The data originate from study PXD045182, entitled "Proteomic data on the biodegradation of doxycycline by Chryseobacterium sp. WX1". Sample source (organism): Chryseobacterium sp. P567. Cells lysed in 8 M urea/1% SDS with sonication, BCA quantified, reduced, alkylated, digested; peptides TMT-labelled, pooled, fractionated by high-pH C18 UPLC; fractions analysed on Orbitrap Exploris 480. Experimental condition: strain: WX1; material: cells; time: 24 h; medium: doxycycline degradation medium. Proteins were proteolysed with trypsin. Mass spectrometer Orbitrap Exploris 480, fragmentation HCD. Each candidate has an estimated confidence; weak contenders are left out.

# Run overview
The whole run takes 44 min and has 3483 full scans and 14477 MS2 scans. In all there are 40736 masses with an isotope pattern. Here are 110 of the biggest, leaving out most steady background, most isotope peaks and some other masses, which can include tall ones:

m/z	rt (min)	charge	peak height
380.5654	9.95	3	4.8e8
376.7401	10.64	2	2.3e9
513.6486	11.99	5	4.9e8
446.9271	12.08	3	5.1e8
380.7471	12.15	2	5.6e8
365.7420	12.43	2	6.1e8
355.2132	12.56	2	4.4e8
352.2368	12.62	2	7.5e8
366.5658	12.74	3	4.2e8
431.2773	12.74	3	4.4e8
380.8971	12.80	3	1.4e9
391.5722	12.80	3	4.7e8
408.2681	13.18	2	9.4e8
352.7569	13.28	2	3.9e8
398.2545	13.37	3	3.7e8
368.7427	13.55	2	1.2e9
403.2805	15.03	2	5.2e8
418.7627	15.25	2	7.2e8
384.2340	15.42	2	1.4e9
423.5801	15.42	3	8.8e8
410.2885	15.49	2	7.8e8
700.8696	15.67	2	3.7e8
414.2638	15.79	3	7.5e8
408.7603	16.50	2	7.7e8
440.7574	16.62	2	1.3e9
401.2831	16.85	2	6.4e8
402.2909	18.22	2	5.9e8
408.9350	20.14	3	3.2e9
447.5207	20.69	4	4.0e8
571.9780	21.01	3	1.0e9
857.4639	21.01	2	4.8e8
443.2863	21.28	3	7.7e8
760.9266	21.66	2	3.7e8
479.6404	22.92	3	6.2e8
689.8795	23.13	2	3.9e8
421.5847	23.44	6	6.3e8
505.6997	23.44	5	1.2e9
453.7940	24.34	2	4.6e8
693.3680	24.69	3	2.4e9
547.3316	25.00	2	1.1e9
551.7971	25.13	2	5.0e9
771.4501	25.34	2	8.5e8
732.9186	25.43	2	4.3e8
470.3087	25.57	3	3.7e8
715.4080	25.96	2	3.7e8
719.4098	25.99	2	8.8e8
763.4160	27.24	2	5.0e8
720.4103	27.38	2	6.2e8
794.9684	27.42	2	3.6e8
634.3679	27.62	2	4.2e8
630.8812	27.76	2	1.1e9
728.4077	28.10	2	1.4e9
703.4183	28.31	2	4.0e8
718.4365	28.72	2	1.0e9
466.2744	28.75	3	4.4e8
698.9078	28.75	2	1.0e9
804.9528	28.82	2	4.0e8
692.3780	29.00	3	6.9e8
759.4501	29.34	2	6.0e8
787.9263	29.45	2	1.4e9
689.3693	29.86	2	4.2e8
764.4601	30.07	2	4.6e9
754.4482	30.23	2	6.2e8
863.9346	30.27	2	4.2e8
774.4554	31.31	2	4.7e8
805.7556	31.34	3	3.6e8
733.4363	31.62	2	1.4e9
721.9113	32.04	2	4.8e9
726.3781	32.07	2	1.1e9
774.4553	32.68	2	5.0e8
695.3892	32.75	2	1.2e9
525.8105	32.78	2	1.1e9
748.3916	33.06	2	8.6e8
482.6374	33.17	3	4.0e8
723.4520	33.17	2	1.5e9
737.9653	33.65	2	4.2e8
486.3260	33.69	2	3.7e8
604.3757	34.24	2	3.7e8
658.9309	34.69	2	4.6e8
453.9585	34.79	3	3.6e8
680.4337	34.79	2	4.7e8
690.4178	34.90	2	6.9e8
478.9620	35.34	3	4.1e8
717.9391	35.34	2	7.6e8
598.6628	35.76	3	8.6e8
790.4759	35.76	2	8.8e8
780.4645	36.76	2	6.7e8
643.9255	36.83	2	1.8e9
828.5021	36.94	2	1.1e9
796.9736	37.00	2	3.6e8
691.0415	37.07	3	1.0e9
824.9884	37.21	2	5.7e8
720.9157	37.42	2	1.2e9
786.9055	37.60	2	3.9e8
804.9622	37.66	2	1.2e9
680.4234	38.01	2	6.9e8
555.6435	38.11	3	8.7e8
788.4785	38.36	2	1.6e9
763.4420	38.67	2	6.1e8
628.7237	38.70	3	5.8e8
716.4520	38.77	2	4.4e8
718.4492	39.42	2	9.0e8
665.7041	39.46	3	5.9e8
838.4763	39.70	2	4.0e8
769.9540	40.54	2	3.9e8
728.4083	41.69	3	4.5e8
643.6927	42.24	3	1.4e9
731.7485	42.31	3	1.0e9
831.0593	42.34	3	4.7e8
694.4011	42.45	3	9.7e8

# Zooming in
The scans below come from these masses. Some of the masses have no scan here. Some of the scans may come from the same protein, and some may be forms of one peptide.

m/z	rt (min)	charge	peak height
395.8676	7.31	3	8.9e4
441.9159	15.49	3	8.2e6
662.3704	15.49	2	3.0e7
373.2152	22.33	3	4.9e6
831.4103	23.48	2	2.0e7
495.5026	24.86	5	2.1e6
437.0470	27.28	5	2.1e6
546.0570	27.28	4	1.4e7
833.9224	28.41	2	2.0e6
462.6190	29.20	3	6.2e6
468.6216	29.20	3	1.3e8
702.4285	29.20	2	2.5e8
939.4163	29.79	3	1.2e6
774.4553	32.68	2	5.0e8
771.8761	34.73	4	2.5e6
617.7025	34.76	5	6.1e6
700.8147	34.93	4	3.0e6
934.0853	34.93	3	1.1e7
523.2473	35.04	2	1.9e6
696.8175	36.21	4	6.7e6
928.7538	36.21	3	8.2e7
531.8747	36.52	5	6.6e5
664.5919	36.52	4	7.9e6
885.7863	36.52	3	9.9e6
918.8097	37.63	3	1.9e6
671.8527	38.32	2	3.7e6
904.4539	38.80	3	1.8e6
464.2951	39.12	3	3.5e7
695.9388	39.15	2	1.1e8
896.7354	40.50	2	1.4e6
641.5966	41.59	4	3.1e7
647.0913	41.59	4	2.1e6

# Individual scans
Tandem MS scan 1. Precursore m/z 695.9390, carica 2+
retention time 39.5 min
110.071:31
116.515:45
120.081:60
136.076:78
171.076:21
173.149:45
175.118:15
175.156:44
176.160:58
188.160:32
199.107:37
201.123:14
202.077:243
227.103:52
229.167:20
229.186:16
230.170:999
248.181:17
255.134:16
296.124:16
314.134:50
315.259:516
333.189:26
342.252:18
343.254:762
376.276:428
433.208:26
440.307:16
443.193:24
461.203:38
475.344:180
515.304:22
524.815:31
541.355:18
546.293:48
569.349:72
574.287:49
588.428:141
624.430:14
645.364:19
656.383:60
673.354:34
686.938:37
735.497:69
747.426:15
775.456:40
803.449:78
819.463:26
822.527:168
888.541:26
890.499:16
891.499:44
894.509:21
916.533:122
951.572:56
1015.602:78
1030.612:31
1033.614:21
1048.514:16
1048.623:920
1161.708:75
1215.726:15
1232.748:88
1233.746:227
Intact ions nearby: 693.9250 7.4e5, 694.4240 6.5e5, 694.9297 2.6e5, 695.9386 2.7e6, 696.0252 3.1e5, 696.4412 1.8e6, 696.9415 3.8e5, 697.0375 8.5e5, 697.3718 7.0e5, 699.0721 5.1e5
Plausible peptides: {"(+229.16)-LPESFLVK(+229.16)": 0.99}
Explained peaks: 120.081 [imm F] | 199.107 [internal PE-CO] | 227.103 [internal PE] | 230.170 [whole tag] | 296.124 [internal PES-H2O] | 314.134 [internal PES] | 315.259 [a1] | 343.254 [b1] | 376.276 [y1] | 440.307 [b2] | 461.203 [internal PESF] | 475.344 [y2] | 524.815 [y7^2] | 541.355 [a3] | 569.349 [b3] | 574.287 [internal PESFL] | 588.428 [y3] | 656.383 [b4] | 673.354 [internal PESFLV] | 686.938 [precursor-H2O^2] | 735.497 [y4] | 775.456 [a5] | 803.449 [b5] | 822.527 [y5] | 888.541 [a6] | 916.533 [b6] | 951.572 [y6] | 1015.602 [b7] | 1030.612 [y7-H2O] | 1048.623 [y7]

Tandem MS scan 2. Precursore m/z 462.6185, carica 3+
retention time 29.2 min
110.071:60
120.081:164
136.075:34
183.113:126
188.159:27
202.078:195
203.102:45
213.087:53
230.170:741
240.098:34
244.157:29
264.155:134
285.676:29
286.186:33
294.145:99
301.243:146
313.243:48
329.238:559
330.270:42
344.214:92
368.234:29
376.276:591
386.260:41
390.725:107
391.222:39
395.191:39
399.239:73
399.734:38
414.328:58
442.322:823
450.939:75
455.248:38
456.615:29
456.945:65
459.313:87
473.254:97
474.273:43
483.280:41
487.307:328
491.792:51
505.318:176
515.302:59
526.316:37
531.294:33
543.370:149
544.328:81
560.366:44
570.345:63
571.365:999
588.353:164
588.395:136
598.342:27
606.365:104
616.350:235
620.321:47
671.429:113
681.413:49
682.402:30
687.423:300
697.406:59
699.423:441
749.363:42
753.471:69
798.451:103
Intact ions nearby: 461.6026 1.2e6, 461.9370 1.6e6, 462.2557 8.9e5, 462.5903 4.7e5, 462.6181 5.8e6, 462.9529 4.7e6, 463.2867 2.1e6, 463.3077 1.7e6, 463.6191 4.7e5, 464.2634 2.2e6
Plausible peptides: unassigned

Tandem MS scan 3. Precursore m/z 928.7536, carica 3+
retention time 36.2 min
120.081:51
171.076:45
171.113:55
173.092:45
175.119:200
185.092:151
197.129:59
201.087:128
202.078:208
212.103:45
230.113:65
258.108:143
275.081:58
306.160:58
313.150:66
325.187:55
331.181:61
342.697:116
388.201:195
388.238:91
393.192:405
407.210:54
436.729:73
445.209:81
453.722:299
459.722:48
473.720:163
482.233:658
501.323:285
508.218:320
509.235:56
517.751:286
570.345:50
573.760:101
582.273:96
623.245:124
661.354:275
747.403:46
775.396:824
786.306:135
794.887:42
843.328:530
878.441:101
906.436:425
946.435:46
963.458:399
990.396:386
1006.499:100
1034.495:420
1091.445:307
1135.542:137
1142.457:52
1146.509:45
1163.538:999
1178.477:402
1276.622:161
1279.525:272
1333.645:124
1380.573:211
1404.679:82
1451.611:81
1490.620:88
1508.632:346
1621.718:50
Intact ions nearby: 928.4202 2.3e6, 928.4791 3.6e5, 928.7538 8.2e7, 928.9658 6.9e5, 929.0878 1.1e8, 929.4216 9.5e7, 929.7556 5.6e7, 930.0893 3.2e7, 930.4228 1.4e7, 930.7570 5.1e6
Plausible peptides: {"(+229.16)-GTIC(+57.02)NMGAEIGATTSTFGYDDSMR": 0.99}
Explained peaks: 120.081 [imm F] | 171.113 [internal IG] | 173.092 [internal AT] | 175.119 [y1] | 201.087 [internal AE] | 212.103 [internal GAT-H2O] | 230.113 [internal GAT] | 258.108 [internal GAE] | 275.081 [internal C(+57.02)N] | 306.160 [y2] | 388.238 [b2] | 393.192 [y3] | 501.323 [b3] | 508.218 [y4] | 623.245 [y5] | 661.354 [b4] | 747.403 [a5] | 775.396 [b5] | 786.306 [y6] | 843.328 [y7] | 878.441 [a6] | 906.436 [b6] | 946.435 [b7-NH3] | 963.458 [b7] | 990.396 [y8] | 1006.499 [a8] | 1034.495 [b8] | 1091.445 [y9] | 1135.542 [a9] | 1146.509 [b9-NH3] | 1163.538 [b9] | 1178.477 [y10] | 1276.622 [b10] | 1279.525 [y11] | 1333.645 [b11] | 1380.573 [y12] | 1404.679 [b12] | 1451.611 [y13] | 1490.620 [y14-H2O] | 1508.632 [y14] | 1621.718 [y15]

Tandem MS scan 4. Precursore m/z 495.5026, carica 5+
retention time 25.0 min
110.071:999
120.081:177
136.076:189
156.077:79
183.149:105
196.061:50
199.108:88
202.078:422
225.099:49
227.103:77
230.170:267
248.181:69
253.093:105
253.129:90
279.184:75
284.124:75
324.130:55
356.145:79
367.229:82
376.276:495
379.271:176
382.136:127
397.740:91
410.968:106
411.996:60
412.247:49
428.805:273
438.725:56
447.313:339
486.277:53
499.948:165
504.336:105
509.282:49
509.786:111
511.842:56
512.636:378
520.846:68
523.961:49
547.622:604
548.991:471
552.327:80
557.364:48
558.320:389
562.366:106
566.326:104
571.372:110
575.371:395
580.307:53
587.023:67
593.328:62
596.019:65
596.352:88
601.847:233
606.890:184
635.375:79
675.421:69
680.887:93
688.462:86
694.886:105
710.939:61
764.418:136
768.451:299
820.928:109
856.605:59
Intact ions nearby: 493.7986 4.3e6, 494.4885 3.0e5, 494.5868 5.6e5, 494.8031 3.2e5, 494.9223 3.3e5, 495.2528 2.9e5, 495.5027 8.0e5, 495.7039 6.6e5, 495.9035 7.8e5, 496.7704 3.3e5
Plausible peptides: {"(+229.16)-K(+229.16)VAVPSTAHADHLIQAK(+229.16)": 0.99}
Explained peaks: 110.071 [imm H] | 225.099 [internal DH-CO] | 230.170 [whole tag] | 253.093 [internal DH] | 324.130 [internal HAD] | 376.276 [y1] | 379.271 [b3^2] | 428.805 [b4^2] | 447.313 [y2] | 511.842 [b6-H2O^2] | 512.636 [b11^3] | 520.846 [b6^2] | 557.364 [y3-H2O] | 558.320 [b12^3] | 562.366 [b7-H2O^2] | 571.372 [b7^2] | 575.371 [y3] | 596.019 [b13^3] | 596.352 [b13^3 isotope] | 606.890 [b8^2] | 675.421 [b9^2] | 688.462 [y4] | 710.939 [b10^2] | 768.451 [b11^2] | 856.605 [b4]

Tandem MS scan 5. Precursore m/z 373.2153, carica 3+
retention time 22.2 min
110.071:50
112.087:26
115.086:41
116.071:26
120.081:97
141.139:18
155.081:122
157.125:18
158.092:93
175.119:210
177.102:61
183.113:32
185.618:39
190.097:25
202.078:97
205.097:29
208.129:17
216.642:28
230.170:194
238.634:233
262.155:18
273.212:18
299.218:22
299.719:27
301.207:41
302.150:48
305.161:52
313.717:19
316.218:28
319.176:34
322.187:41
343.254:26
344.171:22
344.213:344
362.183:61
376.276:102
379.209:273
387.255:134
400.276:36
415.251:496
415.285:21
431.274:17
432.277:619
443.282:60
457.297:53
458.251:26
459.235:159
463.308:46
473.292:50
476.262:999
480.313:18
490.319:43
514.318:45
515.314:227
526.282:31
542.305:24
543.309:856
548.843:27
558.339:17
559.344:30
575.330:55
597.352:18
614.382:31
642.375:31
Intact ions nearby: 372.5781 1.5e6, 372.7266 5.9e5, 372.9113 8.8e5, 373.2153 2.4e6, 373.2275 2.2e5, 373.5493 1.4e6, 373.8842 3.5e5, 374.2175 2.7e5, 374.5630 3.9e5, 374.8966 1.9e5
Plausible peptides: {"(+229.16)-NAQVPGFR": 0.99}
Explained peaks: 112.087 [imm R-NH3] | 120.081 [imm F] | 155.081 [internal PG] | 158.092 [y1-NH3] | 175.119 [y1] | 177.102 [internal GF-CO] | 205.097 [internal GF] | 230.170 [whole tag] | 238.634 [y4^2] | 302.150 [internal PGF] | 305.161 [y2-NH3] | 316.218 [a1] | 322.187 [y2] | 344.213 [b1] | 362.183 [y3-NH3] | 379.209 [y3] | 387.255 [a2] | 415.251 [b2] | 458.251 [y4-H2O] | 459.235 [y4-NH3] | 476.262 [y4] | 515.314 [a3] | 526.282 [b3-NH3] | 543.309 [b3] | 575.330 [y5] | 614.382 [a4] | 642.375 [b4]

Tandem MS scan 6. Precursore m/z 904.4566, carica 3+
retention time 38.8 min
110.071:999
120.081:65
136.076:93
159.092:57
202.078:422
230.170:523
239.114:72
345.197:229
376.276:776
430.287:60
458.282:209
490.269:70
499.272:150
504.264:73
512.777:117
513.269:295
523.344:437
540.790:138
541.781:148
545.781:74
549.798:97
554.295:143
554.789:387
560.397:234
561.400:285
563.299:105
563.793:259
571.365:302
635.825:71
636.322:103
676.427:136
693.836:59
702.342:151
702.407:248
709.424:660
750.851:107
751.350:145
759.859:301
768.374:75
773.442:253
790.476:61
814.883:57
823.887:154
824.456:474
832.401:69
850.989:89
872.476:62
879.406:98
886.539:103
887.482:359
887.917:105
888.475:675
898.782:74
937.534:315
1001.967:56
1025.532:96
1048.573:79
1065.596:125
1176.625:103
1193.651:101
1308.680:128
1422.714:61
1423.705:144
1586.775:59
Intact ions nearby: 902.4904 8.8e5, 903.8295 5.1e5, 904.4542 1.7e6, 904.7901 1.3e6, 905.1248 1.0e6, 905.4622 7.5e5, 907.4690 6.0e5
Plausible peptides: {"(+229.16)-DIIMAN(+0.98)HTYNDQQIDWFK(+229.16)": 0.75, "(+229.16)-DIIMANHTYN(+0.98)DQQIDWFK(+229.16)": 0.25}
Localization is not certain.
Explained peaks, taking the likeliest candidate: 110.071 [imm H] | 120.081 [imm F] | 136.076 [imm Y] | 159.092 [imm W] | 230.170 [whole tag] | 239.114 [internal HT] | 345.197 [b1] | 376.276 [y1] | 430.287 [a2] | 458.282 [b2] | 504.264 [b7-H2O^2] | 513.269 [b7^2] | 523.344 [y2] | 554.789 [b8-H2O^2] | 563.793 [b8^2] | 571.365 [b3] | 636.322 [b9-H2O^2] | 693.836 [b10-NH3^2] | 702.342 [b10^2] | 702.407 [b4] | 709.424 [y3] | 750.851 [b11-H2O^2] | 751.350 [b11-NH3^2] | 759.859 [b11^2] | 773.442 [b5] | 814.883 [b12-H2O^2] | 823.887 [b12^2] | 824.456 [y4] | 879.406 [b13-NH3^2] | 887.917 [b13^2] | 888.475 [b6] | 898.782 [precursor-NH3^3] | 937.534 [y5] | 1001.967 [b15^2] | 1025.532 [b7] | 1048.573 [y6-NH3] | 1065.596 [y6] | 1176.625 [y7-NH3] | 1193.651 [y7] | 1308.680 [y8] | 1422.714 [y9]

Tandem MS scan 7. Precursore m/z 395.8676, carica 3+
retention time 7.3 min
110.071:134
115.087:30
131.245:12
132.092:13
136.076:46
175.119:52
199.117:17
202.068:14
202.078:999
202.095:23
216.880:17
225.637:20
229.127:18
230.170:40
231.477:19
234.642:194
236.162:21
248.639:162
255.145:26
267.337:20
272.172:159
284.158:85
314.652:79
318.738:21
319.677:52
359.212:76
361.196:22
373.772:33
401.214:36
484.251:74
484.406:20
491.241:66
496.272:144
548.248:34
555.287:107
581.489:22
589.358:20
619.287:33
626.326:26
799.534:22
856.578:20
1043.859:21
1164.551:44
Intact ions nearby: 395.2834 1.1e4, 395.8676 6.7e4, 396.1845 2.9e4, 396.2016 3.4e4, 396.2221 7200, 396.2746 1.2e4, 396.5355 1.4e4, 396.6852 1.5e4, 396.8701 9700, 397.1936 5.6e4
Plausible peptides: {"(+229.16)-EHAAM(+15.99)EPR": 0.99}
Explained peaks: 110.071 [imm H] | 175.119 [y1] | 230.170 [whole tag] | 248.639 [b2^2] | 255.145 [y2-NH3] | 272.172 [y2] | 284.158 [b3^2] | 319.677 [b4^2] | 359.212 [b1] | 401.214 [y3] | 484.251 [y4-CH4SO] | 496.272 [b2] | 548.248 [y4] | 555.287 [y5-CH4SO] | 619.287 [y5] | 626.326 [y6-CH4SO]

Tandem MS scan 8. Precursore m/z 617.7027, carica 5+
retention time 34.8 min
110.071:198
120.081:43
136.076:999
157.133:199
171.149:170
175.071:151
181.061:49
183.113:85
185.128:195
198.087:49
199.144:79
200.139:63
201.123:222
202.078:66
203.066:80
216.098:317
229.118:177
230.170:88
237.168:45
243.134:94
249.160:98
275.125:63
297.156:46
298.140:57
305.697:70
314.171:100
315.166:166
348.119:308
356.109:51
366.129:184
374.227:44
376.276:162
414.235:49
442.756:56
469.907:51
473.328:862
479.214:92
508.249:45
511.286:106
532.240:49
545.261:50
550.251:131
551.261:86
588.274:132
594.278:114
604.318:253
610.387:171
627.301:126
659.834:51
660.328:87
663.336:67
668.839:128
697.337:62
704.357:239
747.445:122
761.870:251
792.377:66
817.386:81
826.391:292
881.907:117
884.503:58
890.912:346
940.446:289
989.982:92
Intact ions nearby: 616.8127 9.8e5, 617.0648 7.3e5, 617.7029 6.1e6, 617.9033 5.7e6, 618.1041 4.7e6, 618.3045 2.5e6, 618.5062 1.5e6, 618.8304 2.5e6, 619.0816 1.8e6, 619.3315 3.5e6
Plausible peptides: {"DSYIALEVSQVVEEDAEGEHHHHPK(+229.16)": 0.99}
Explained peaks: 110.071 [imm H] | 136.076 [imm Y] | 157.133 [internal IA-CO] | 171.149 [internal VV-CO] | 175.071 [a2] | 185.128 [internal IA] | 198.087 [internal SQ-H2O] | 199.144 [internal VV] | 201.123 [internal EV-CO] | 203.066 [b2] | 216.098 [internal SQ] | 229.118 [internal EV] | 230.170 [whole tag] | 237.168 [y2^2] | 243.134 [internal LE] | 275.125 [internal HH] | 297.156 [internal VSQ-H2O] | 305.697 [y3^2] | 314.171 [internal ALE] | 315.166 [internal VSQ] | 348.119 [b3-H2O] | 366.129 [b3] | 374.227 [y4^2] | 376.276 [y1] | 414.235 [internal VSQV] | 442.756 [y5^2] | 469.907 [y10^3] | 473.328 [y2] | 479.214 [b4] | 508.249 [y11^3] | 511.286 [y6^2] | 532.240 [b5-H2O] | 550.251 [b5] | 551.261 [y12^3] | 594.278 [y13^3] | 604.318 [y8^2] | 610.387 [y3] | 627.301 [y14^3] | 659.834 [y9-H2O^2] | 660.328 [y15^3] | 663.336 [b6] | 668.839 [y9^2] | 704.357 [y10^2] | 747.445 [y4] | 761.870 [y11^2] | 792.377 [b7] | 817.386 [y12-H2O^2] | 826.391 [y12^2] | 881.907 [y13-H2O^2] | 884.503 [y5] | 890.912 [y13^2] | 940.446 [y14^2] | 989.982 [y15^2]

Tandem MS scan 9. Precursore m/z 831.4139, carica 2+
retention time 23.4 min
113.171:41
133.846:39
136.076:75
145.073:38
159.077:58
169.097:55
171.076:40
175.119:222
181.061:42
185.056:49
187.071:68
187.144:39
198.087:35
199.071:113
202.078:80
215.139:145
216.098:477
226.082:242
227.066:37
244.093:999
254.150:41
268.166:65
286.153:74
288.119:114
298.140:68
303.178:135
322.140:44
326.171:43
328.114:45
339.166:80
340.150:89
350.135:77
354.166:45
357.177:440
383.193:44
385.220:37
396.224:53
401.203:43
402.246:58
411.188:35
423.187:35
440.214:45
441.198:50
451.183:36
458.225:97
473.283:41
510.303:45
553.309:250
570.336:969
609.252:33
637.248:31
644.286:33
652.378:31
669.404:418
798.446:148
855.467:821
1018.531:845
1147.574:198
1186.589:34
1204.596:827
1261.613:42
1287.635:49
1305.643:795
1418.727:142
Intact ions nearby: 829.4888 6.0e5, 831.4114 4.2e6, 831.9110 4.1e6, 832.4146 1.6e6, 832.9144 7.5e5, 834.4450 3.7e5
Plausible peptides: {"NELTGEYGEVPAVQR": 0.99}
Explained peaks: 136.076 [imm Y] | 159.077 [internal TG] | 169.097 [internal PA] | 175.119 [y1] | 187.071 [internal GE] | 187.144 [internal LT-CO] | 215.139 [internal LT] | 216.098 [a2] | 226.082 [b2-H2O] | 227.066 [b2-NH3] | 244.093 [b2] | 268.166 [internal VPA] | 286.153 [y2-NH3] | 288.119 [internal TGE] | 303.178 [y2] | 326.171 [internal EVP] | 339.166 [b3-H2O] | 340.150 [b3-NH3] | 350.135 [internal GEY] | 357.177 [b3] | 383.193 [internal GEVP] | 385.220 [y3-NH3] | 396.224 [internal PAVQ] | 401.203 [internal ELTG] | 402.246 [y3] | 440.214 [b4-H2O] | 441.198 [b4-NH3] | 451.183 [internal TGEY] | 458.225 [b4] | 473.283 [y4] | 553.309 [y5-NH3] | 570.336 [y5] | 644.286 [b6] | 652.378 [y6-NH3] | 669.404 [y6] | 798.446 [y7] | 855.467 [y8] | 1018.531 [y9] | 1147.574 [y10] | 1186.589 [y11-H2O] | 1204.596 [y11] | 1287.635 [y12-H2O] | 1305.643 [y12] | 1418.727 [y13]

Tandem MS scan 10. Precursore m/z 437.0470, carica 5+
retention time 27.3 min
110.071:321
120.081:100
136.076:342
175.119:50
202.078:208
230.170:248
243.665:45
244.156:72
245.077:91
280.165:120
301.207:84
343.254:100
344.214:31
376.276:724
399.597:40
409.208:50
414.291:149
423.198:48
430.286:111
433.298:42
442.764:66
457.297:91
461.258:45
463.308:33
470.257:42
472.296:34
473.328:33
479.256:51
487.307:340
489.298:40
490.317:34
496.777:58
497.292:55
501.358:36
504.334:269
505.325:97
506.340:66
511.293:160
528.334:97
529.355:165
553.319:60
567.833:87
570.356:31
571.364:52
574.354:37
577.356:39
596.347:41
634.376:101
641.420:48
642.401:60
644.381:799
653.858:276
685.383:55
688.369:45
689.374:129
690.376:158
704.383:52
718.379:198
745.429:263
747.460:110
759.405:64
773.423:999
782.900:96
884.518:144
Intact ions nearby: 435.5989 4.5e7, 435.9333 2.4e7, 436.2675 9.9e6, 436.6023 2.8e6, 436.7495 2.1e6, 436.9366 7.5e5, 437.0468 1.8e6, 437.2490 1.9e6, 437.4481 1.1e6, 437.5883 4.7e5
Plausible peptides: {"(+229.16)-AIYGIHHLGDEEIQK(+229.16)": 0.99}
Explained peaks: 110.071 [imm H] | 136.076 [imm Y] | 230.170 [whole tag] | 244.156 [y2-NH3^2] | 245.077 [internal DE] | 301.207 [b1] | 376.276 [y1] | 414.291 [b2] | 423.198 [internal HLGD] | 442.764 [b6^2] | 479.256 [b11^3] | 487.307 [y2-NH3] | 504.334 [y2] | 511.293 [b7^2] | 567.833 [b8^2] | 577.356 [b3] | 596.347 [b9^2] | 634.376 [b4] | 653.858 [b10^2] | 718.379 [b11^2] | 747.460 [b5] | 782.900 [b12^2] | 884.518 [b6]

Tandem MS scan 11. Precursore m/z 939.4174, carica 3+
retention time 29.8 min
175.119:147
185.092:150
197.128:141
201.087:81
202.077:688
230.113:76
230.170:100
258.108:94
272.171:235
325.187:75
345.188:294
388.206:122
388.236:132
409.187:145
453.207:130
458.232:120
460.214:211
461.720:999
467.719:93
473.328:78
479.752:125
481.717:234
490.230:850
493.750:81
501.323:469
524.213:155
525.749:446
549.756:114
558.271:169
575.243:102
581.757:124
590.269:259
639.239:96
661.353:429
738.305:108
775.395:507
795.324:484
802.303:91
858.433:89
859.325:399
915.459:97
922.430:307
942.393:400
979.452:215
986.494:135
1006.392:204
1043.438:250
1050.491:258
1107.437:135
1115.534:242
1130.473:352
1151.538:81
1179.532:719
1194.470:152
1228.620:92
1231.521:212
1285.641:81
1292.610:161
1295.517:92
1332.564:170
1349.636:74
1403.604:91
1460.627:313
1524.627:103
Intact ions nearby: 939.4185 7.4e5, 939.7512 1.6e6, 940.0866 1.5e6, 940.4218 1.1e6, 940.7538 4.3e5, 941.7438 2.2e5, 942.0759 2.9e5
Against scan 3, the neutral mass is about 31.99 Da heavier. The peaks in common include scan 3's b2, b3, b4, b5 and y1.
Plausible peptides: {"(+229.16)-GTIC(+57.02)NM(+15.99)GAEIGATTSTFGYDDSM(+15.99)R": 0.99}
Explained peaks: 175.119 [y1] | 230.113 [internal GAT] | 230.170 [whole tag] | 258.108 [internal GAE] | 345.188 [y3-CH4SO] | 388.236 [b2] | 409.187 [y3] | 460.214 [y4-CH4SO] | 473.328 [a3] | 501.323 [b3] | 524.213 [y4] | 575.243 [y5-CH4SO] | 639.239 [y5] | 661.353 [b4] | 738.305 [y6-CH4SO] | 775.395 [b5] | 795.324 [y7-CH4SO] | 802.303 [y6] | 858.433 [b6-CH4SO] | 859.325 [y7] | 915.459 [b7-CH4SO] | 922.430 [b6] | 942.393 [y8-CH4SO] | 979.452 [b7] | 986.494 [b8-CH4SO] | 1006.392 [y8] | 1043.438 [y9-CH4SO] | 1050.491 [b8] | 1107.437 [y9] | 1115.534 [b9-CH4SO] | 1130.473 [y10-CH4SO] | 1151.538 [a9] | 1179.532 [b9] | 1194.470 [y10] | 1228.620 [b10-CH4SO] | 1231.521 [y11-CH4SO] | 1285.641 [b11-CH4SO] | 1292.610 [b10] | 1295.517 [y11] | 1332.564 [y12-CH4SO] | 1349.636 [b11] | 1403.604 [y13-CH4SO] | 1460.627 [y14-CH4SO] | 1524.627 [y14]

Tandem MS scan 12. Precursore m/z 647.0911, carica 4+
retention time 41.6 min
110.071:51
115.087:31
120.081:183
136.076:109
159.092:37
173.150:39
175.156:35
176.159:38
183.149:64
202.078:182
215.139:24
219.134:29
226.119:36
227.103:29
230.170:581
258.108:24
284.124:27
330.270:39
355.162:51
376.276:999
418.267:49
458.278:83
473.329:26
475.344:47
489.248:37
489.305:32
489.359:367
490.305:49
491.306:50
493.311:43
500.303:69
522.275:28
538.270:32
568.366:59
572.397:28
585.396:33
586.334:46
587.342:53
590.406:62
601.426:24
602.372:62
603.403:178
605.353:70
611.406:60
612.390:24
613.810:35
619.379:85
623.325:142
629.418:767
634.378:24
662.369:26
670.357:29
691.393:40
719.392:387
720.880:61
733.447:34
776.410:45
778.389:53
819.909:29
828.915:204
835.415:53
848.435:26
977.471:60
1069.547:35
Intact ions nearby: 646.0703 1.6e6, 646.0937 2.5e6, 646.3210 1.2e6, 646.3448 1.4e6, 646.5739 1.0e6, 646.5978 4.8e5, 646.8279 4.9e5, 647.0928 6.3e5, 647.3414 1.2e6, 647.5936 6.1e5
Plausible peptides: {"(+229.16)-LDFNPITDTLTNEAGEQVK(+229.16) plus a sodium ion in place of a proton (+21.982 Da), site not determined": 0.90}
Explained peaks: 120.081 [imm F] | 230.170 [whole tag] | 258.108 [internal AGE] | 376.276 [y1] | 458.278 [b2] | 475.344 [y2] | 585.396 [y3-H2O] | 587.342 [b3-H2O] | 603.403 [y3] | 605.353 [b3] | 613.810 [y9^2] | 670.357 [y10^2] | 691.393 [a4] | 719.392 [b4] | 720.880 [y11^2] | 778.389 [y12^2] | 819.909 [y13-H2O^2] | 828.915 [y13^2]

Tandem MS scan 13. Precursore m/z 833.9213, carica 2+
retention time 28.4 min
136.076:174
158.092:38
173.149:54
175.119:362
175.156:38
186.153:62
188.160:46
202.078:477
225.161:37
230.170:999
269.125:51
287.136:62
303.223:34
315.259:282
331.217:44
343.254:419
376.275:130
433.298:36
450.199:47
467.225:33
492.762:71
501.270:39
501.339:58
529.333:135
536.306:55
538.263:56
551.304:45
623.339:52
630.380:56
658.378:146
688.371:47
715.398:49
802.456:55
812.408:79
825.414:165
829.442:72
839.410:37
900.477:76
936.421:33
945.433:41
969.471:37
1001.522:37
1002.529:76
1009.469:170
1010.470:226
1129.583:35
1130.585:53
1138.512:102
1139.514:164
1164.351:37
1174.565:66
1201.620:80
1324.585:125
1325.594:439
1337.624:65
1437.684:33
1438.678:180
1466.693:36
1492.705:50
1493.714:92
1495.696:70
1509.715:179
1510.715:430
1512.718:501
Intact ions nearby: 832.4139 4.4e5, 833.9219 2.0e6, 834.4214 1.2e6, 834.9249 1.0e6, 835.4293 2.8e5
Plausible peptides: {"(+229.16)-LWEGNATQAYER": 0.99}
Explained peaks: 136.076 [imm Y] | 158.092 [y1-NH3] | 175.119 [y1] | 230.170 [whole tag] | 287.136 [y2-NH3] | 315.259 [a1] | 343.254 [b1] | 450.199 [y3-NH3] | 467.225 [y3] | 501.339 [a2] | 529.333 [b2] | 538.263 [y4] | 630.380 [a3] | 658.378 [b3] | 715.398 [b4] | 812.408 [b5-NH3] | 825.414 [precursor-NH3^2] | 829.442 [b5] | 900.477 [b6] | 1001.522 [b7] | 1009.469 [y9] | 1129.583 [b8] | 1138.512 [y10] | 1324.585 [y11]

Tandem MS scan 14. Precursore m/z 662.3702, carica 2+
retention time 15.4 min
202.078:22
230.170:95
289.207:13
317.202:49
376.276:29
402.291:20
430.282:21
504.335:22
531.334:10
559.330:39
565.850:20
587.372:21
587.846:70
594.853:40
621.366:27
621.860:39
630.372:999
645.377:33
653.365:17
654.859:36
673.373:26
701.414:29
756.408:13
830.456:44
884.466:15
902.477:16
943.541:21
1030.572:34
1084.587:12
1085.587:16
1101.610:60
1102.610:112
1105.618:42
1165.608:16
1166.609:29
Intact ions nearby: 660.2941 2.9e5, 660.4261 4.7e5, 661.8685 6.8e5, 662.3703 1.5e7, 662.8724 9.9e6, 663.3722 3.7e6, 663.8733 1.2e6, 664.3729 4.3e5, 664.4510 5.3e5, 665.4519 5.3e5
Plausible peptides: {"(+229.16)-SIENM(+15.99)QK(+229.16)": 0.90}
Explained peaks: 230.170 [whole tag] | 289.207 [a1] | 317.202 [b1] | 376.276 [y1] | 402.291 [a2] | 430.282 [b2] | 504.335 [y2] | 531.334 [a3] | 559.330 [b3] | 587.372 [y3-CH4SO] | 630.372 [precursor-CH4SO^2] | 645.377 [a4] | 653.365 [precursor-H2O^2] | 673.373 [b4] | 701.414 [y4-CH4SO] | 756.408 [b5-CH4SO] | 830.456 [y5-CH4SO] | 884.466 [b6-CH4SO] | 943.541 [y6-CH4SO]

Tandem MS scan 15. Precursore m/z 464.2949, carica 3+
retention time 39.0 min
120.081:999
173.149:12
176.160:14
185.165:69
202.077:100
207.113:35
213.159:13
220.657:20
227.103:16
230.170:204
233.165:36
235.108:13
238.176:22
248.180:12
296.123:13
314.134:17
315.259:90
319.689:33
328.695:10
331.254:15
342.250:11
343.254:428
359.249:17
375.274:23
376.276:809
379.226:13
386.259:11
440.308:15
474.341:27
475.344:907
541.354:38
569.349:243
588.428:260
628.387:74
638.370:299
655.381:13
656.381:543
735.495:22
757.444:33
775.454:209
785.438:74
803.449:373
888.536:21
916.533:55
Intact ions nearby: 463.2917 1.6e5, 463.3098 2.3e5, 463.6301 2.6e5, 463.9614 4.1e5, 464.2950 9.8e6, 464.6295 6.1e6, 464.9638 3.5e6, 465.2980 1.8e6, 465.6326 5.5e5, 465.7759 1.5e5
The same neutral mass as scan 1, at another charge. The peaks in common include scan 1's b3, b4, b5, b6, y1, y2, y3 and y4.
Plausible peptides: {"(+229.16)-LPESFLVK(+229.16)": 0.99}
Explained peaks: 120.081 [imm F] | 185.165 [internal LV-CO] | 207.113 [internal SF-CO] | 213.159 [internal LV] | 227.103 [internal PE] | 230.170 [whole tag] | 235.108 [internal SF] | 238.176 [y2^2] | 296.123 [internal PES-H2O] | 314.134 [internal PES] | 315.259 [a1] | 343.254 [b1] | 359.249 [y1-NH3] | 376.276 [y1] | 440.308 [b2] | 475.344 [y2] | 541.354 [a3] | 569.349 [b3] | 588.428 [y3] | 628.387 [a4] | 638.370 [b4-H2O] | 656.381 [b4] | 735.495 [y4] | 775.454 [a5] | 785.438 [b5-H2O] | 803.449 [b5] | 888.536 [a6] | 916.533 [b6]

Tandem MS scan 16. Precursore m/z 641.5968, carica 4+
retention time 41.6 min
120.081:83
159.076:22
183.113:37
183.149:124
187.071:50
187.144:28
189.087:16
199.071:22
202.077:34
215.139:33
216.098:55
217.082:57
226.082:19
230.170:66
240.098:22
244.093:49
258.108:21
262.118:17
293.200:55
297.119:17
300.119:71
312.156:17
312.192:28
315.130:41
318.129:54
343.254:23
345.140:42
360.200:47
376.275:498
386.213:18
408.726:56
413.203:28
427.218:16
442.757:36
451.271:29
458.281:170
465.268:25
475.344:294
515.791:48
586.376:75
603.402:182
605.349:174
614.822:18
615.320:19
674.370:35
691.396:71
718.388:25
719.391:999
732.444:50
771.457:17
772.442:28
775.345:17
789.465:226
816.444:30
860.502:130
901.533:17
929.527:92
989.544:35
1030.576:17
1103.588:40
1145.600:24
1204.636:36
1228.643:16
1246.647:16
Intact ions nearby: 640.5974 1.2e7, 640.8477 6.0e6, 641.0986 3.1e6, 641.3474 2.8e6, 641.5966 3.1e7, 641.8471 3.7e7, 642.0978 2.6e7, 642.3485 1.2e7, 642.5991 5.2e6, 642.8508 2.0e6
Against scan 12, the neutral mass is about 21.98 Da lighter. Recurring here: that scan's b2, b3, b4, y1, y2 and y3.
Plausible peptides: {"(+229.16)-LDFNPITDTLTNEAGEQVK(+229.16)": 0.99}
Explained peaks: 120.081 [imm F] | 159.076 [internal GE-CO] | 187.071 [internal GE] | 187.144 [internal IT-CO] | 189.087 [internal TD-CO] | 199.071 [internal TD-H2O] | 215.139 [internal IT] | 216.098 [internal TN] | 217.082 [internal TD] | 226.082 [internal NE-H2O] | 230.170 [whole tag] | 240.098 [internal EQ-H2O] | 244.093 [internal NE] | 258.108 [internal EQ] | 262.118 [internal FN] | 297.119 [internal NEA-H2O] | 300.119 [internal TDT-H2O] | 312.192 [internal PIT] | 315.130 [internal NEA] | 318.129 [internal TDT] | 343.254 [b1] | 345.140 [internal TNE] | 376.275 [y1] | 427.218 [internal PITD] | 458.281 [b2] | 475.344 [y2] | 586.376 [y3-NH3] | 603.402 [y3] | 605.349 [b3] | 691.396 [a4] | 719.391 [b4] | 732.444 [y4] | 771.457 [y5-H2O] | 772.442 [y5-NH3] | 789.465 [y5] | 816.444 [b5] | 860.502 [y6] | 901.533 [a6] | 929.527 [b6] | 989.544 [y7] | 1030.576 [b7] | 1103.588 [y8] | 1145.600 [b8] | 1204.636 [y9] | 1228.643 [b9-H2O] | 1246.647 [b9]

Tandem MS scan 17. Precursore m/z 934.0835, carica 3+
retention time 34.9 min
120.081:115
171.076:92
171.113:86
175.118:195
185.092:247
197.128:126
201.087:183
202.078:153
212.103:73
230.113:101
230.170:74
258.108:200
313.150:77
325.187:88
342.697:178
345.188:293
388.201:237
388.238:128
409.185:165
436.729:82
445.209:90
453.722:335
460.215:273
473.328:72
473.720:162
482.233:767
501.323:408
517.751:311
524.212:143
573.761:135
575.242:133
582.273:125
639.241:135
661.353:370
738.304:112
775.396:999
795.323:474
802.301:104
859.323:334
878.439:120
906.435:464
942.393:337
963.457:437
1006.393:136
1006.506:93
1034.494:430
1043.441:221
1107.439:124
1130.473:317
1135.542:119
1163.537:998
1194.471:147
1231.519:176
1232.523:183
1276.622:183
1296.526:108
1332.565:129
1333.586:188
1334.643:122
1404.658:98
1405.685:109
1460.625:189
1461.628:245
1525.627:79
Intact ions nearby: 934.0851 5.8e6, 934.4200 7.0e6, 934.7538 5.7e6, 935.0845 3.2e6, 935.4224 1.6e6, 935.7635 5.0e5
Compared with scan 11, this peptide measures about 16.00 Da lighter. The peaks in common include that scan's y3, y4, y5, y6, y7, y8, y9 and y10. Moved by the same mass: scan 11's b6 to 906.435, b7 to 963.457, b8 to 1034.494, b9 to 1163.537, b10 to 1276.622.
Plausible peptides: {"(+229.16)-GTIC(+57.02)NMGAEIGATTSTFGYDDSM(+15.99)R": 0.99}
Explained peaks: 120.081 [imm F] | 171.113 [internal IG] | 175.118 [y1] | 201.087 [internal AE] | 212.103 [internal GAT-H2O] | 230.113 [internal GAT] | 230.170 [whole tag] | 258.108 [internal GAE] | 345.188 [y3-CH4SO] | 388.238 [b2] | 409.185 [y3] | 460.215 [y4-CH4SO] | 473.328 [a3] | 501.323 [b3] | 524.212 [y4] | 575.242 [y5-CH4SO] | 639.241 [y5] | 661.353 [b4] | 738.304 [y6-CH4SO] | 775.396 [b5] | 795.323 [y7-CH4SO] | 802.301 [y6] | 859.323 [y7] | 878.439 [a6] | 906.435 [b6] | 942.393 [y8-CH4SO] | 963.457 [b7] | 1006.393 [y8] | 1006.506 [a8] | 1034.494 [b8] | 1043.441 [y9-CH4SO] | 1107.439 [y9] | 1130.473 [y10-CH4SO] | 1135.542 [a9] | 1163.537 [b9] | 1194.471 [y10] | 1231.519 [y11-CH4SO] | 1232.523 [y11-CH4SO isotope] | 1276.622 [b10] | 1332.565 [y12-CH4SO] | 1460.625 [y14-CH4SO] | 1461.628 [y14-CH4SO isotope]

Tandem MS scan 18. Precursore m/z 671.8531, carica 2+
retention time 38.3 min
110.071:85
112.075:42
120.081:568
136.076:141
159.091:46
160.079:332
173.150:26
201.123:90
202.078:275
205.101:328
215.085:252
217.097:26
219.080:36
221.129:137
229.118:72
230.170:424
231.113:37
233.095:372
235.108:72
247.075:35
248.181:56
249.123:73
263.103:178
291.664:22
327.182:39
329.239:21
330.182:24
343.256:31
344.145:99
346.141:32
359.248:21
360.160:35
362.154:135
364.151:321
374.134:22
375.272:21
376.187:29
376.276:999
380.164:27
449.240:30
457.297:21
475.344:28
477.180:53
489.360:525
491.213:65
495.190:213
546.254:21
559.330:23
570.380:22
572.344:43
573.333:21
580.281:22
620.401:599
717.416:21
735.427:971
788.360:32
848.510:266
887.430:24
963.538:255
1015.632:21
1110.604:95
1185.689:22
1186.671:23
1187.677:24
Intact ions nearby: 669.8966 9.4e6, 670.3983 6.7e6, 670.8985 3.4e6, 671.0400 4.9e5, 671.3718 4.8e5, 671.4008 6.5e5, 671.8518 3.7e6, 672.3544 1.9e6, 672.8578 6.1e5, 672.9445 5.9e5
Plausible peptides: {"MTFDIDMIK(+229.16)": 0.99}
Explained peaks: 120.081 [imm F] | 201.123 [internal DI-CO] | 205.101 [a2] | 215.085 [b2-H2O] | 219.080 [internal DM-CO] | 221.129 [internal TF-CO] | 229.118 [internal DI] | 230.170 [whole tag] | 231.113 [internal TF-H2O] | 233.095 [b2] | 235.108 [internal FD-CO] | 247.075 [internal DM] | 249.123 [internal TF] | 263.103 [internal FD] | 344.145 [internal DID] | 346.141 [internal TFD-H2O] | 359.248 [y1-NH3] | 360.160 [internal IDM] | 362.154 [b3-H2O] | 364.151 [internal TFD] | 376.187 [internal FDI] | 376.276 [y1] | 380.164 [b3] | 477.180 [b4-H2O] | 489.360 [y2] | 491.213 [internal FDID] | 495.190 [b4] | 620.401 [y3] | 717.416 [y4-H2O] | 735.427 [y4] | 848.510 [y5] | 963.538 [y6] | 1110.604 [y7]

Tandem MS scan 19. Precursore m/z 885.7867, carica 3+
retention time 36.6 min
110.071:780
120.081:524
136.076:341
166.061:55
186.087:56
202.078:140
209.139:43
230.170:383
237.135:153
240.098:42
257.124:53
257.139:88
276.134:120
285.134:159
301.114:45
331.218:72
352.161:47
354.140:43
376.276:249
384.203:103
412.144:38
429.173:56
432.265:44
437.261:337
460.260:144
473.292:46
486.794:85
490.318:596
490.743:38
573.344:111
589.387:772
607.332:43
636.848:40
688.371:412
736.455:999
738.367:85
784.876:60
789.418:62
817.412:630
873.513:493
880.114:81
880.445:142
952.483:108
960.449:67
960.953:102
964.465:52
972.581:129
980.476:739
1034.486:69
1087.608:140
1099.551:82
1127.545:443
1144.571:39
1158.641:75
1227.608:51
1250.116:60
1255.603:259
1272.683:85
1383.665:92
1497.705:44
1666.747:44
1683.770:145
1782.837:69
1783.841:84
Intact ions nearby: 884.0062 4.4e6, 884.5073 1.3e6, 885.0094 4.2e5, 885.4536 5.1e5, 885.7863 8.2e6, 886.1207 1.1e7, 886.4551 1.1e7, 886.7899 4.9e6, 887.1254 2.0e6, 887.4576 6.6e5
Plausible peptides: {"(+229.16)-TELDEYFQQNADVHFVNK(+229.16)": 0.99}
Explained peaks: 110.071 [imm H] | 120.081 [imm F] | 136.076 [imm Y] | 186.087 [internal NA] | 209.139 [internal VH-CO] | 230.170 [whole tag] | 237.135 [internal VH] | 257.124 [internal QQ] | 257.139 [internal HF-CO] | 276.134 [internal FQ] | 285.134 [internal HF] | 301.114 [internal NAD] | 331.218 [b1] | 352.161 [internal DVH] | 376.276 [y1] | 384.203 [internal VHF] | 429.173 [internal QNAD] | 432.265 [a2] | 437.261 [y5^2] | 460.260 [b2] | 473.292 [y2-NH3] | 486.794 [y6^2] | 490.318 [y2] | 573.344 [b3] | 589.387 [y3] | 636.848 [y9^2] | 688.371 [b4] | 736.455 [y4] | 789.418 [a5] | 817.412 [b5] | 873.513 [y5] | 880.114 [precursor-NH3^3] | 880.445 [precursor-NH3^3 isotope] | 952.483 [a6] | 960.449 [b14^2] | 960.953 [b14^2 isotope] | 972.581 [y6] | 980.476 [b6] | 1087.608 [y7] | 1099.551 [a7] | 1127.545 [b7] | 1158.641 [y8] | 1227.608 [a8] | 1255.603 [b8] | 1272.683 [y9] | 1383.665 [b9] | 1497.705 [b10] | 1666.747 [b12-NH3] | 1683.770 [b12] | 1782.837 [b13] | 1783.841 [b13 isotope]

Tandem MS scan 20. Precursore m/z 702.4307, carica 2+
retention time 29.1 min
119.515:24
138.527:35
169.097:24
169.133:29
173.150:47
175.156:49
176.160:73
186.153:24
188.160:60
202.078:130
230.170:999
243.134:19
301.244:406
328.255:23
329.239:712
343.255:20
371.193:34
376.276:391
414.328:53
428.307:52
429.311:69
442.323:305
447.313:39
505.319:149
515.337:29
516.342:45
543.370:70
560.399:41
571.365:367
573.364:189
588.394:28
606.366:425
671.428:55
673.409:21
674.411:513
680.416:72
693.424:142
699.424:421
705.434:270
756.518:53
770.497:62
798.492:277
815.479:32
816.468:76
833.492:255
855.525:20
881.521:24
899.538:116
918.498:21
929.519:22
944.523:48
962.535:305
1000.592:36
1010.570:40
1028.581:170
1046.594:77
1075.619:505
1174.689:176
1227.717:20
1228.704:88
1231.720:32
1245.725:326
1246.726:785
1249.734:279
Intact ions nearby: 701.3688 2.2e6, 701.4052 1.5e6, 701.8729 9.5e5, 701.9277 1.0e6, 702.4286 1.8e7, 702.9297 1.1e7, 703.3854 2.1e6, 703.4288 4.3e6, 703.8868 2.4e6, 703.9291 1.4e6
Plausible peptides: {"(+229.16)-VLEQVTEK(+229.16)": 0.99}
Explained peaks: 230.170 [whole tag] | 243.134 [internal LE] | 301.244 [a1] | 329.239 [b1] | 371.193 [internal LEQ] | 376.276 [y1] | 414.328 [a2] | 442.323 [b2] | 505.319 [y2] | 543.370 [a3] | 571.365 [b3] | 606.366 [y3] | 671.428 [a4] | 693.424 [precursor-H2O^2] | 699.424 [b4] | 705.434 [y4] | 770.497 [a5] | 798.492 [b5] | 815.479 [y5-H2O] | 816.468 [y5-NH3] | 833.492 [y5] | 881.521 [b6-H2O] | 899.538 [b6] | 944.523 [y6-H2O] | 962.535 [y6] | 1000.592 [a7] | 1010.570 [b7-H2O] | 1028.581 [b7] | 1075.619 [y7]

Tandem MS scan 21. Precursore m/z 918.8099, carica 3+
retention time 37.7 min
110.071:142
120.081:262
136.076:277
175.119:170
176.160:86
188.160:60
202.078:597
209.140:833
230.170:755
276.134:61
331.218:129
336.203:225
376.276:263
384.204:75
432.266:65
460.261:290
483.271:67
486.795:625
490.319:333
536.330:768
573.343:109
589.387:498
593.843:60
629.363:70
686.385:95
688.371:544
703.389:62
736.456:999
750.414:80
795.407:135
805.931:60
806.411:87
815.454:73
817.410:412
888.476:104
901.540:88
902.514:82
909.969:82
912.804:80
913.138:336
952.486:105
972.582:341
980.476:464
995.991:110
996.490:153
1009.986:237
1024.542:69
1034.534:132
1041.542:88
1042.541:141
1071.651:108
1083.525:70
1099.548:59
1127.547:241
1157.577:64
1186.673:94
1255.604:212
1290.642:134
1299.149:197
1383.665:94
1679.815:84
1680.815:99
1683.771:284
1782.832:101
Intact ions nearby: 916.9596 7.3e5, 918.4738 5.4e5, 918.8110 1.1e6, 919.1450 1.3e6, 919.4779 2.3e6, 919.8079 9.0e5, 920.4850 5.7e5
Against scan 19, this peptide measures about 99.07 Da heavier. Shared peaks include scan 19's b4, b5, b6, b7, b8, b9, b12 and b13. Moved by the same mass, divided by the ion's charge: that scan's y2 to 589.387 (y3 here), y5 to 972.582 (y6 here), y5^2 to 486.795 (y6^2 here), y6 to 1071.651 (y7 here), y6^2 to 536.330 (y7^2 here).
Plausible peptides: {"(+229.16)-TELDEYFQQNADVHFVNK(+229.16)V": 0.90, "(+229.16)-TELDEYFQQNADVHVFNK(+229.16)V": 0.05}
Two adjacent residues could be the other way round.
Explained peaks, taking the likeliest candidate: 110.071 [imm H] | 120.081 [imm F] | 136.076 [imm Y] | 230.170 [whole tag] | 276.134 [internal FQ] | 331.218 [b1] | 384.204 [internal VHF] | 432.266 [a2] | 460.261 [b2] | 483.271 [internal VHFV] | 486.795 [y6^2] | 536.330 [y7^2] | 573.343 [b3] | 589.387 [y3] | 593.843 [y8^2] | 629.363 [y9^2] | 686.385 [y10^2] | 688.371 [b4] | 750.414 [y11^2] | 805.931 [y12-NH3^2] | 817.410 [b5] | 912.804 [precursor-H2O^3] | 913.138 [precursor-NH3^3] | 952.486 [a6] | 972.582 [y6] | 980.476 [b6] | 1071.651 [y7] | 1083.525 [b16^2] | 1099.548 [a7] | 1127.547 [b7] | 1186.673 [y8] | 1255.604 [b8] | 1383.665 [b9] | 1683.771 [b12] | 1782.832 [b13]

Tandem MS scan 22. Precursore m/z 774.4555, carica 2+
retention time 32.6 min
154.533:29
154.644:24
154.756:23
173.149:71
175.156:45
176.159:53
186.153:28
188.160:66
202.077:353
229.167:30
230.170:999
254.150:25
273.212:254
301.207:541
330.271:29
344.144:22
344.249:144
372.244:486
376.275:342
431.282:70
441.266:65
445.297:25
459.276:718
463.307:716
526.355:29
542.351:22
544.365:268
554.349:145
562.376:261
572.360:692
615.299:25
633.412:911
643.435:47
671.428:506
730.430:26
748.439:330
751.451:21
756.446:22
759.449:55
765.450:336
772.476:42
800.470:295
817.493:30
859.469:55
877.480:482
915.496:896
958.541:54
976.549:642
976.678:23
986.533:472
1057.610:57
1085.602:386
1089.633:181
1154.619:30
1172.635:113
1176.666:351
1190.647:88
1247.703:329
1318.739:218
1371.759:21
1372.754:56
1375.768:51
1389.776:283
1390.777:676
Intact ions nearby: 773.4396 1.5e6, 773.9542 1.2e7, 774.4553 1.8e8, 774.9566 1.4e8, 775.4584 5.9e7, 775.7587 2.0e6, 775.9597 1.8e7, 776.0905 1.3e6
Plausible peptides: {"(+229.16)-AASIVEDAVSK(+229.16)": 0.99}
Explained peaks: 230.170 [whole tag] | 273.212 [a1] | 301.207 [b1] | 344.144 [internal VED] | 344.249 [a2] | 372.244 [b2] | 376.275 [y1] | 431.282 [a3] | 441.266 [b3-H2O] | 445.297 [y2-H2O] | 459.276 [b3] | 463.307 [y2] | 544.365 [y3-H2O] | 554.349 [b4-H2O] | 562.376 [y3] | 572.360 [b4] | 633.412 [y4] | 643.435 [a5] | 671.428 [b5] | 730.430 [y5-H2O] | 748.439 [y5] | 765.450 [precursor-H2O^2] | 772.476 [a6] | 800.470 [b6] | 859.469 [y6-H2O] | 877.480 [y6] | 915.496 [b7] | 958.541 [y7-H2O] | 976.549 [y7] | 986.533 [b8] | 1057.610 [a9] | 1085.602 [b9] | 1089.633 [y8] | 1154.619 [b10-H2O] | 1172.635 [b10] | 1176.666 [y9] | 1247.703 [y10]

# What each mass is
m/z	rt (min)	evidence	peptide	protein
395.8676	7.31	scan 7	(+229.16)-EHAAM(+15.99)EPR	Aconitate hydratase A (A0A0N0ZYA3)
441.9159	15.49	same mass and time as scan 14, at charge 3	(+229.16)-SIENM(+15.99)QK(+229.16)	Trigger factor (A0A411DK03)
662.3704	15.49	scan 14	(+229.16)-SIENM(+15.99)QK(+229.16)	Trigger factor (A0A411DK03)
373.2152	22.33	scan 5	(+229.16)-NAQVPGFR	Trigger factor (A0A411DK03)
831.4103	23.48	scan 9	NELTGEYGEVPAVQR	Aconitate hydratase A (A0A0N0ZYA3)
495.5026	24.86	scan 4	(+229.16)-K(+229.16)VAVPSTAHADHLIQAK(+229.16)	Aconitate hydratase A (A0A0N0ZYA3)
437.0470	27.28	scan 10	(+229.16)-AIYGIHHLGDEEIQK(+229.16)	Trigger factor (A0A411DK03)
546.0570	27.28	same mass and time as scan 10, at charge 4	(+229.16)-AIYGIHHLGDEEIQK(+229.16)	Trigger factor (A0A411DK03)
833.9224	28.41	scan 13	(+229.16)-LWEGNATQAYER	Aconitate hydratase A (A0A0N0ZYA3)
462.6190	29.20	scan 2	not assigned	-
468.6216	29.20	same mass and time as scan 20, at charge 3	(+229.16)-VLEQVTEK(+229.16)	Trigger factor (A0A411DK03)
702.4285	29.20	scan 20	(+229.16)-VLEQVTEK(+229.16)	Trigger factor (A0A411DK03)
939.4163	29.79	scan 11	(+229.16)-GTIC(+57.02)NM(+15.99)GAEIGATTSTFGYDDSM(+15.99)R	Aconitate hydratase A (A0A0N0ZYA3)
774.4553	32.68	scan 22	(+229.16)-AASIVEDAVSK(+229.16)	Aconitate hydratase A (A0A0N0ZYA3)
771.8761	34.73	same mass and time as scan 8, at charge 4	DSYIALEVSQVVEEDAEGEHHHHPK(+229.16)	Trigger factor (A0A411DK03)
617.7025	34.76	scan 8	DSYIALEVSQVVEEDAEGEHHHHPK(+229.16)	Trigger factor (A0A411DK03)
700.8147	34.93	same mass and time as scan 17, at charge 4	(+229.16)-GTIC(+57.02)NMGAEIGATTSTFGYDDSM(+15.99)R	Aconitate hydratase A (A0A0N0ZYA3)
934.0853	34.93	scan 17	(+229.16)-GTIC(+57.02)NMGAEIGATTSTFGYDDSM(+15.99)R	Aconitate hydratase A (A0A0N0ZYA3)
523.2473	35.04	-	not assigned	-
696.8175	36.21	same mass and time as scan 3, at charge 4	(+229.16)-GTIC(+57.02)NMGAEIGATTSTFGYDDSMR	Aconitate hydratase A (A0A0N0ZYA3)
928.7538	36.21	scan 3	(+229.16)-GTIC(+57.02)NMGAEIGATTSTFGYDDSMR	Aconitate hydratase A (A0A0N0ZYA3)
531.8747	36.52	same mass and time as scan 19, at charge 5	(+229.16)-TELDEYFQQNADVHFVNK(+229.16)	Trigger factor (A0A411DK03)
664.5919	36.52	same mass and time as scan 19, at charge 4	(+229.16)-TELDEYFQQNADVHFVNK(+229.16)	Trigger factor (A0A411DK03)
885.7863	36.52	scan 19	(+229.16)-TELDEYFQQNADVHFVNK(+229.16)	Trigger factor (A0A411DK03)
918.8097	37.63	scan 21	(+229.16)-TELDEYFQQNADVHFVNK(+229.16)V	Trigger factor (A0A411DK03)
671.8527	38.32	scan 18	MTFDIDMIK(+229.16)	Aconitate hydratase A (A0A0N0ZYA3)
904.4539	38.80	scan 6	(+229.16)-DIIMAN(+0.98)HTYNDQQIDWFK(+229.16) (site uncertain)	Aconitate hydratase A (A0A0N0ZYA3)
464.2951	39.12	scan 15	(+229.16)-LPESFLVK(+229.16)	Trigger factor (A0A411DK03)
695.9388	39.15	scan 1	(+229.16)-LPESFLVK(+229.16)	Trigger factor (A0A411DK03)
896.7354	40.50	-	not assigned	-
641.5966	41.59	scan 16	(+229.16)-LDFNPITDTLTNEAGEQVK(+229.16)	Aconitate hydratase A (A0A0N0ZYA3)
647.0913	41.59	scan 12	(+229.16)-LDFNPITDTLTNEAGEQVK(+229.16), carrying a sodium ion in place of a proton (+21.982 Da) at an undetermined site	Aconitate hydratase A (A0A0N0ZYA3)

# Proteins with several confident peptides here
- Scans 1, 5, 8, 10, 14, 15, 19, 20 and 21: 8 peptides of Trigger factor (EU348_05580, A0A411DK03, Chryseobacterium indologenes). These scans cover residues 38-45, 141-147, 161-185, 282-307, 312-319 and 380-394 of its 444 residues.
- Scans 3, 4, 6, 7, 9, 11, 12, 13, 16, 17, 18 and 22: 9 peptides of Aconitate hydratase A (AOB46_09485, A0A0N0ZYA3, Chryseobacterium indologenes). These scans cover residues 1-9, 41-52, 85-101, 249-272, 370-380, 480-498, 609-623, 647-654 and 725-742 of its 756 residues.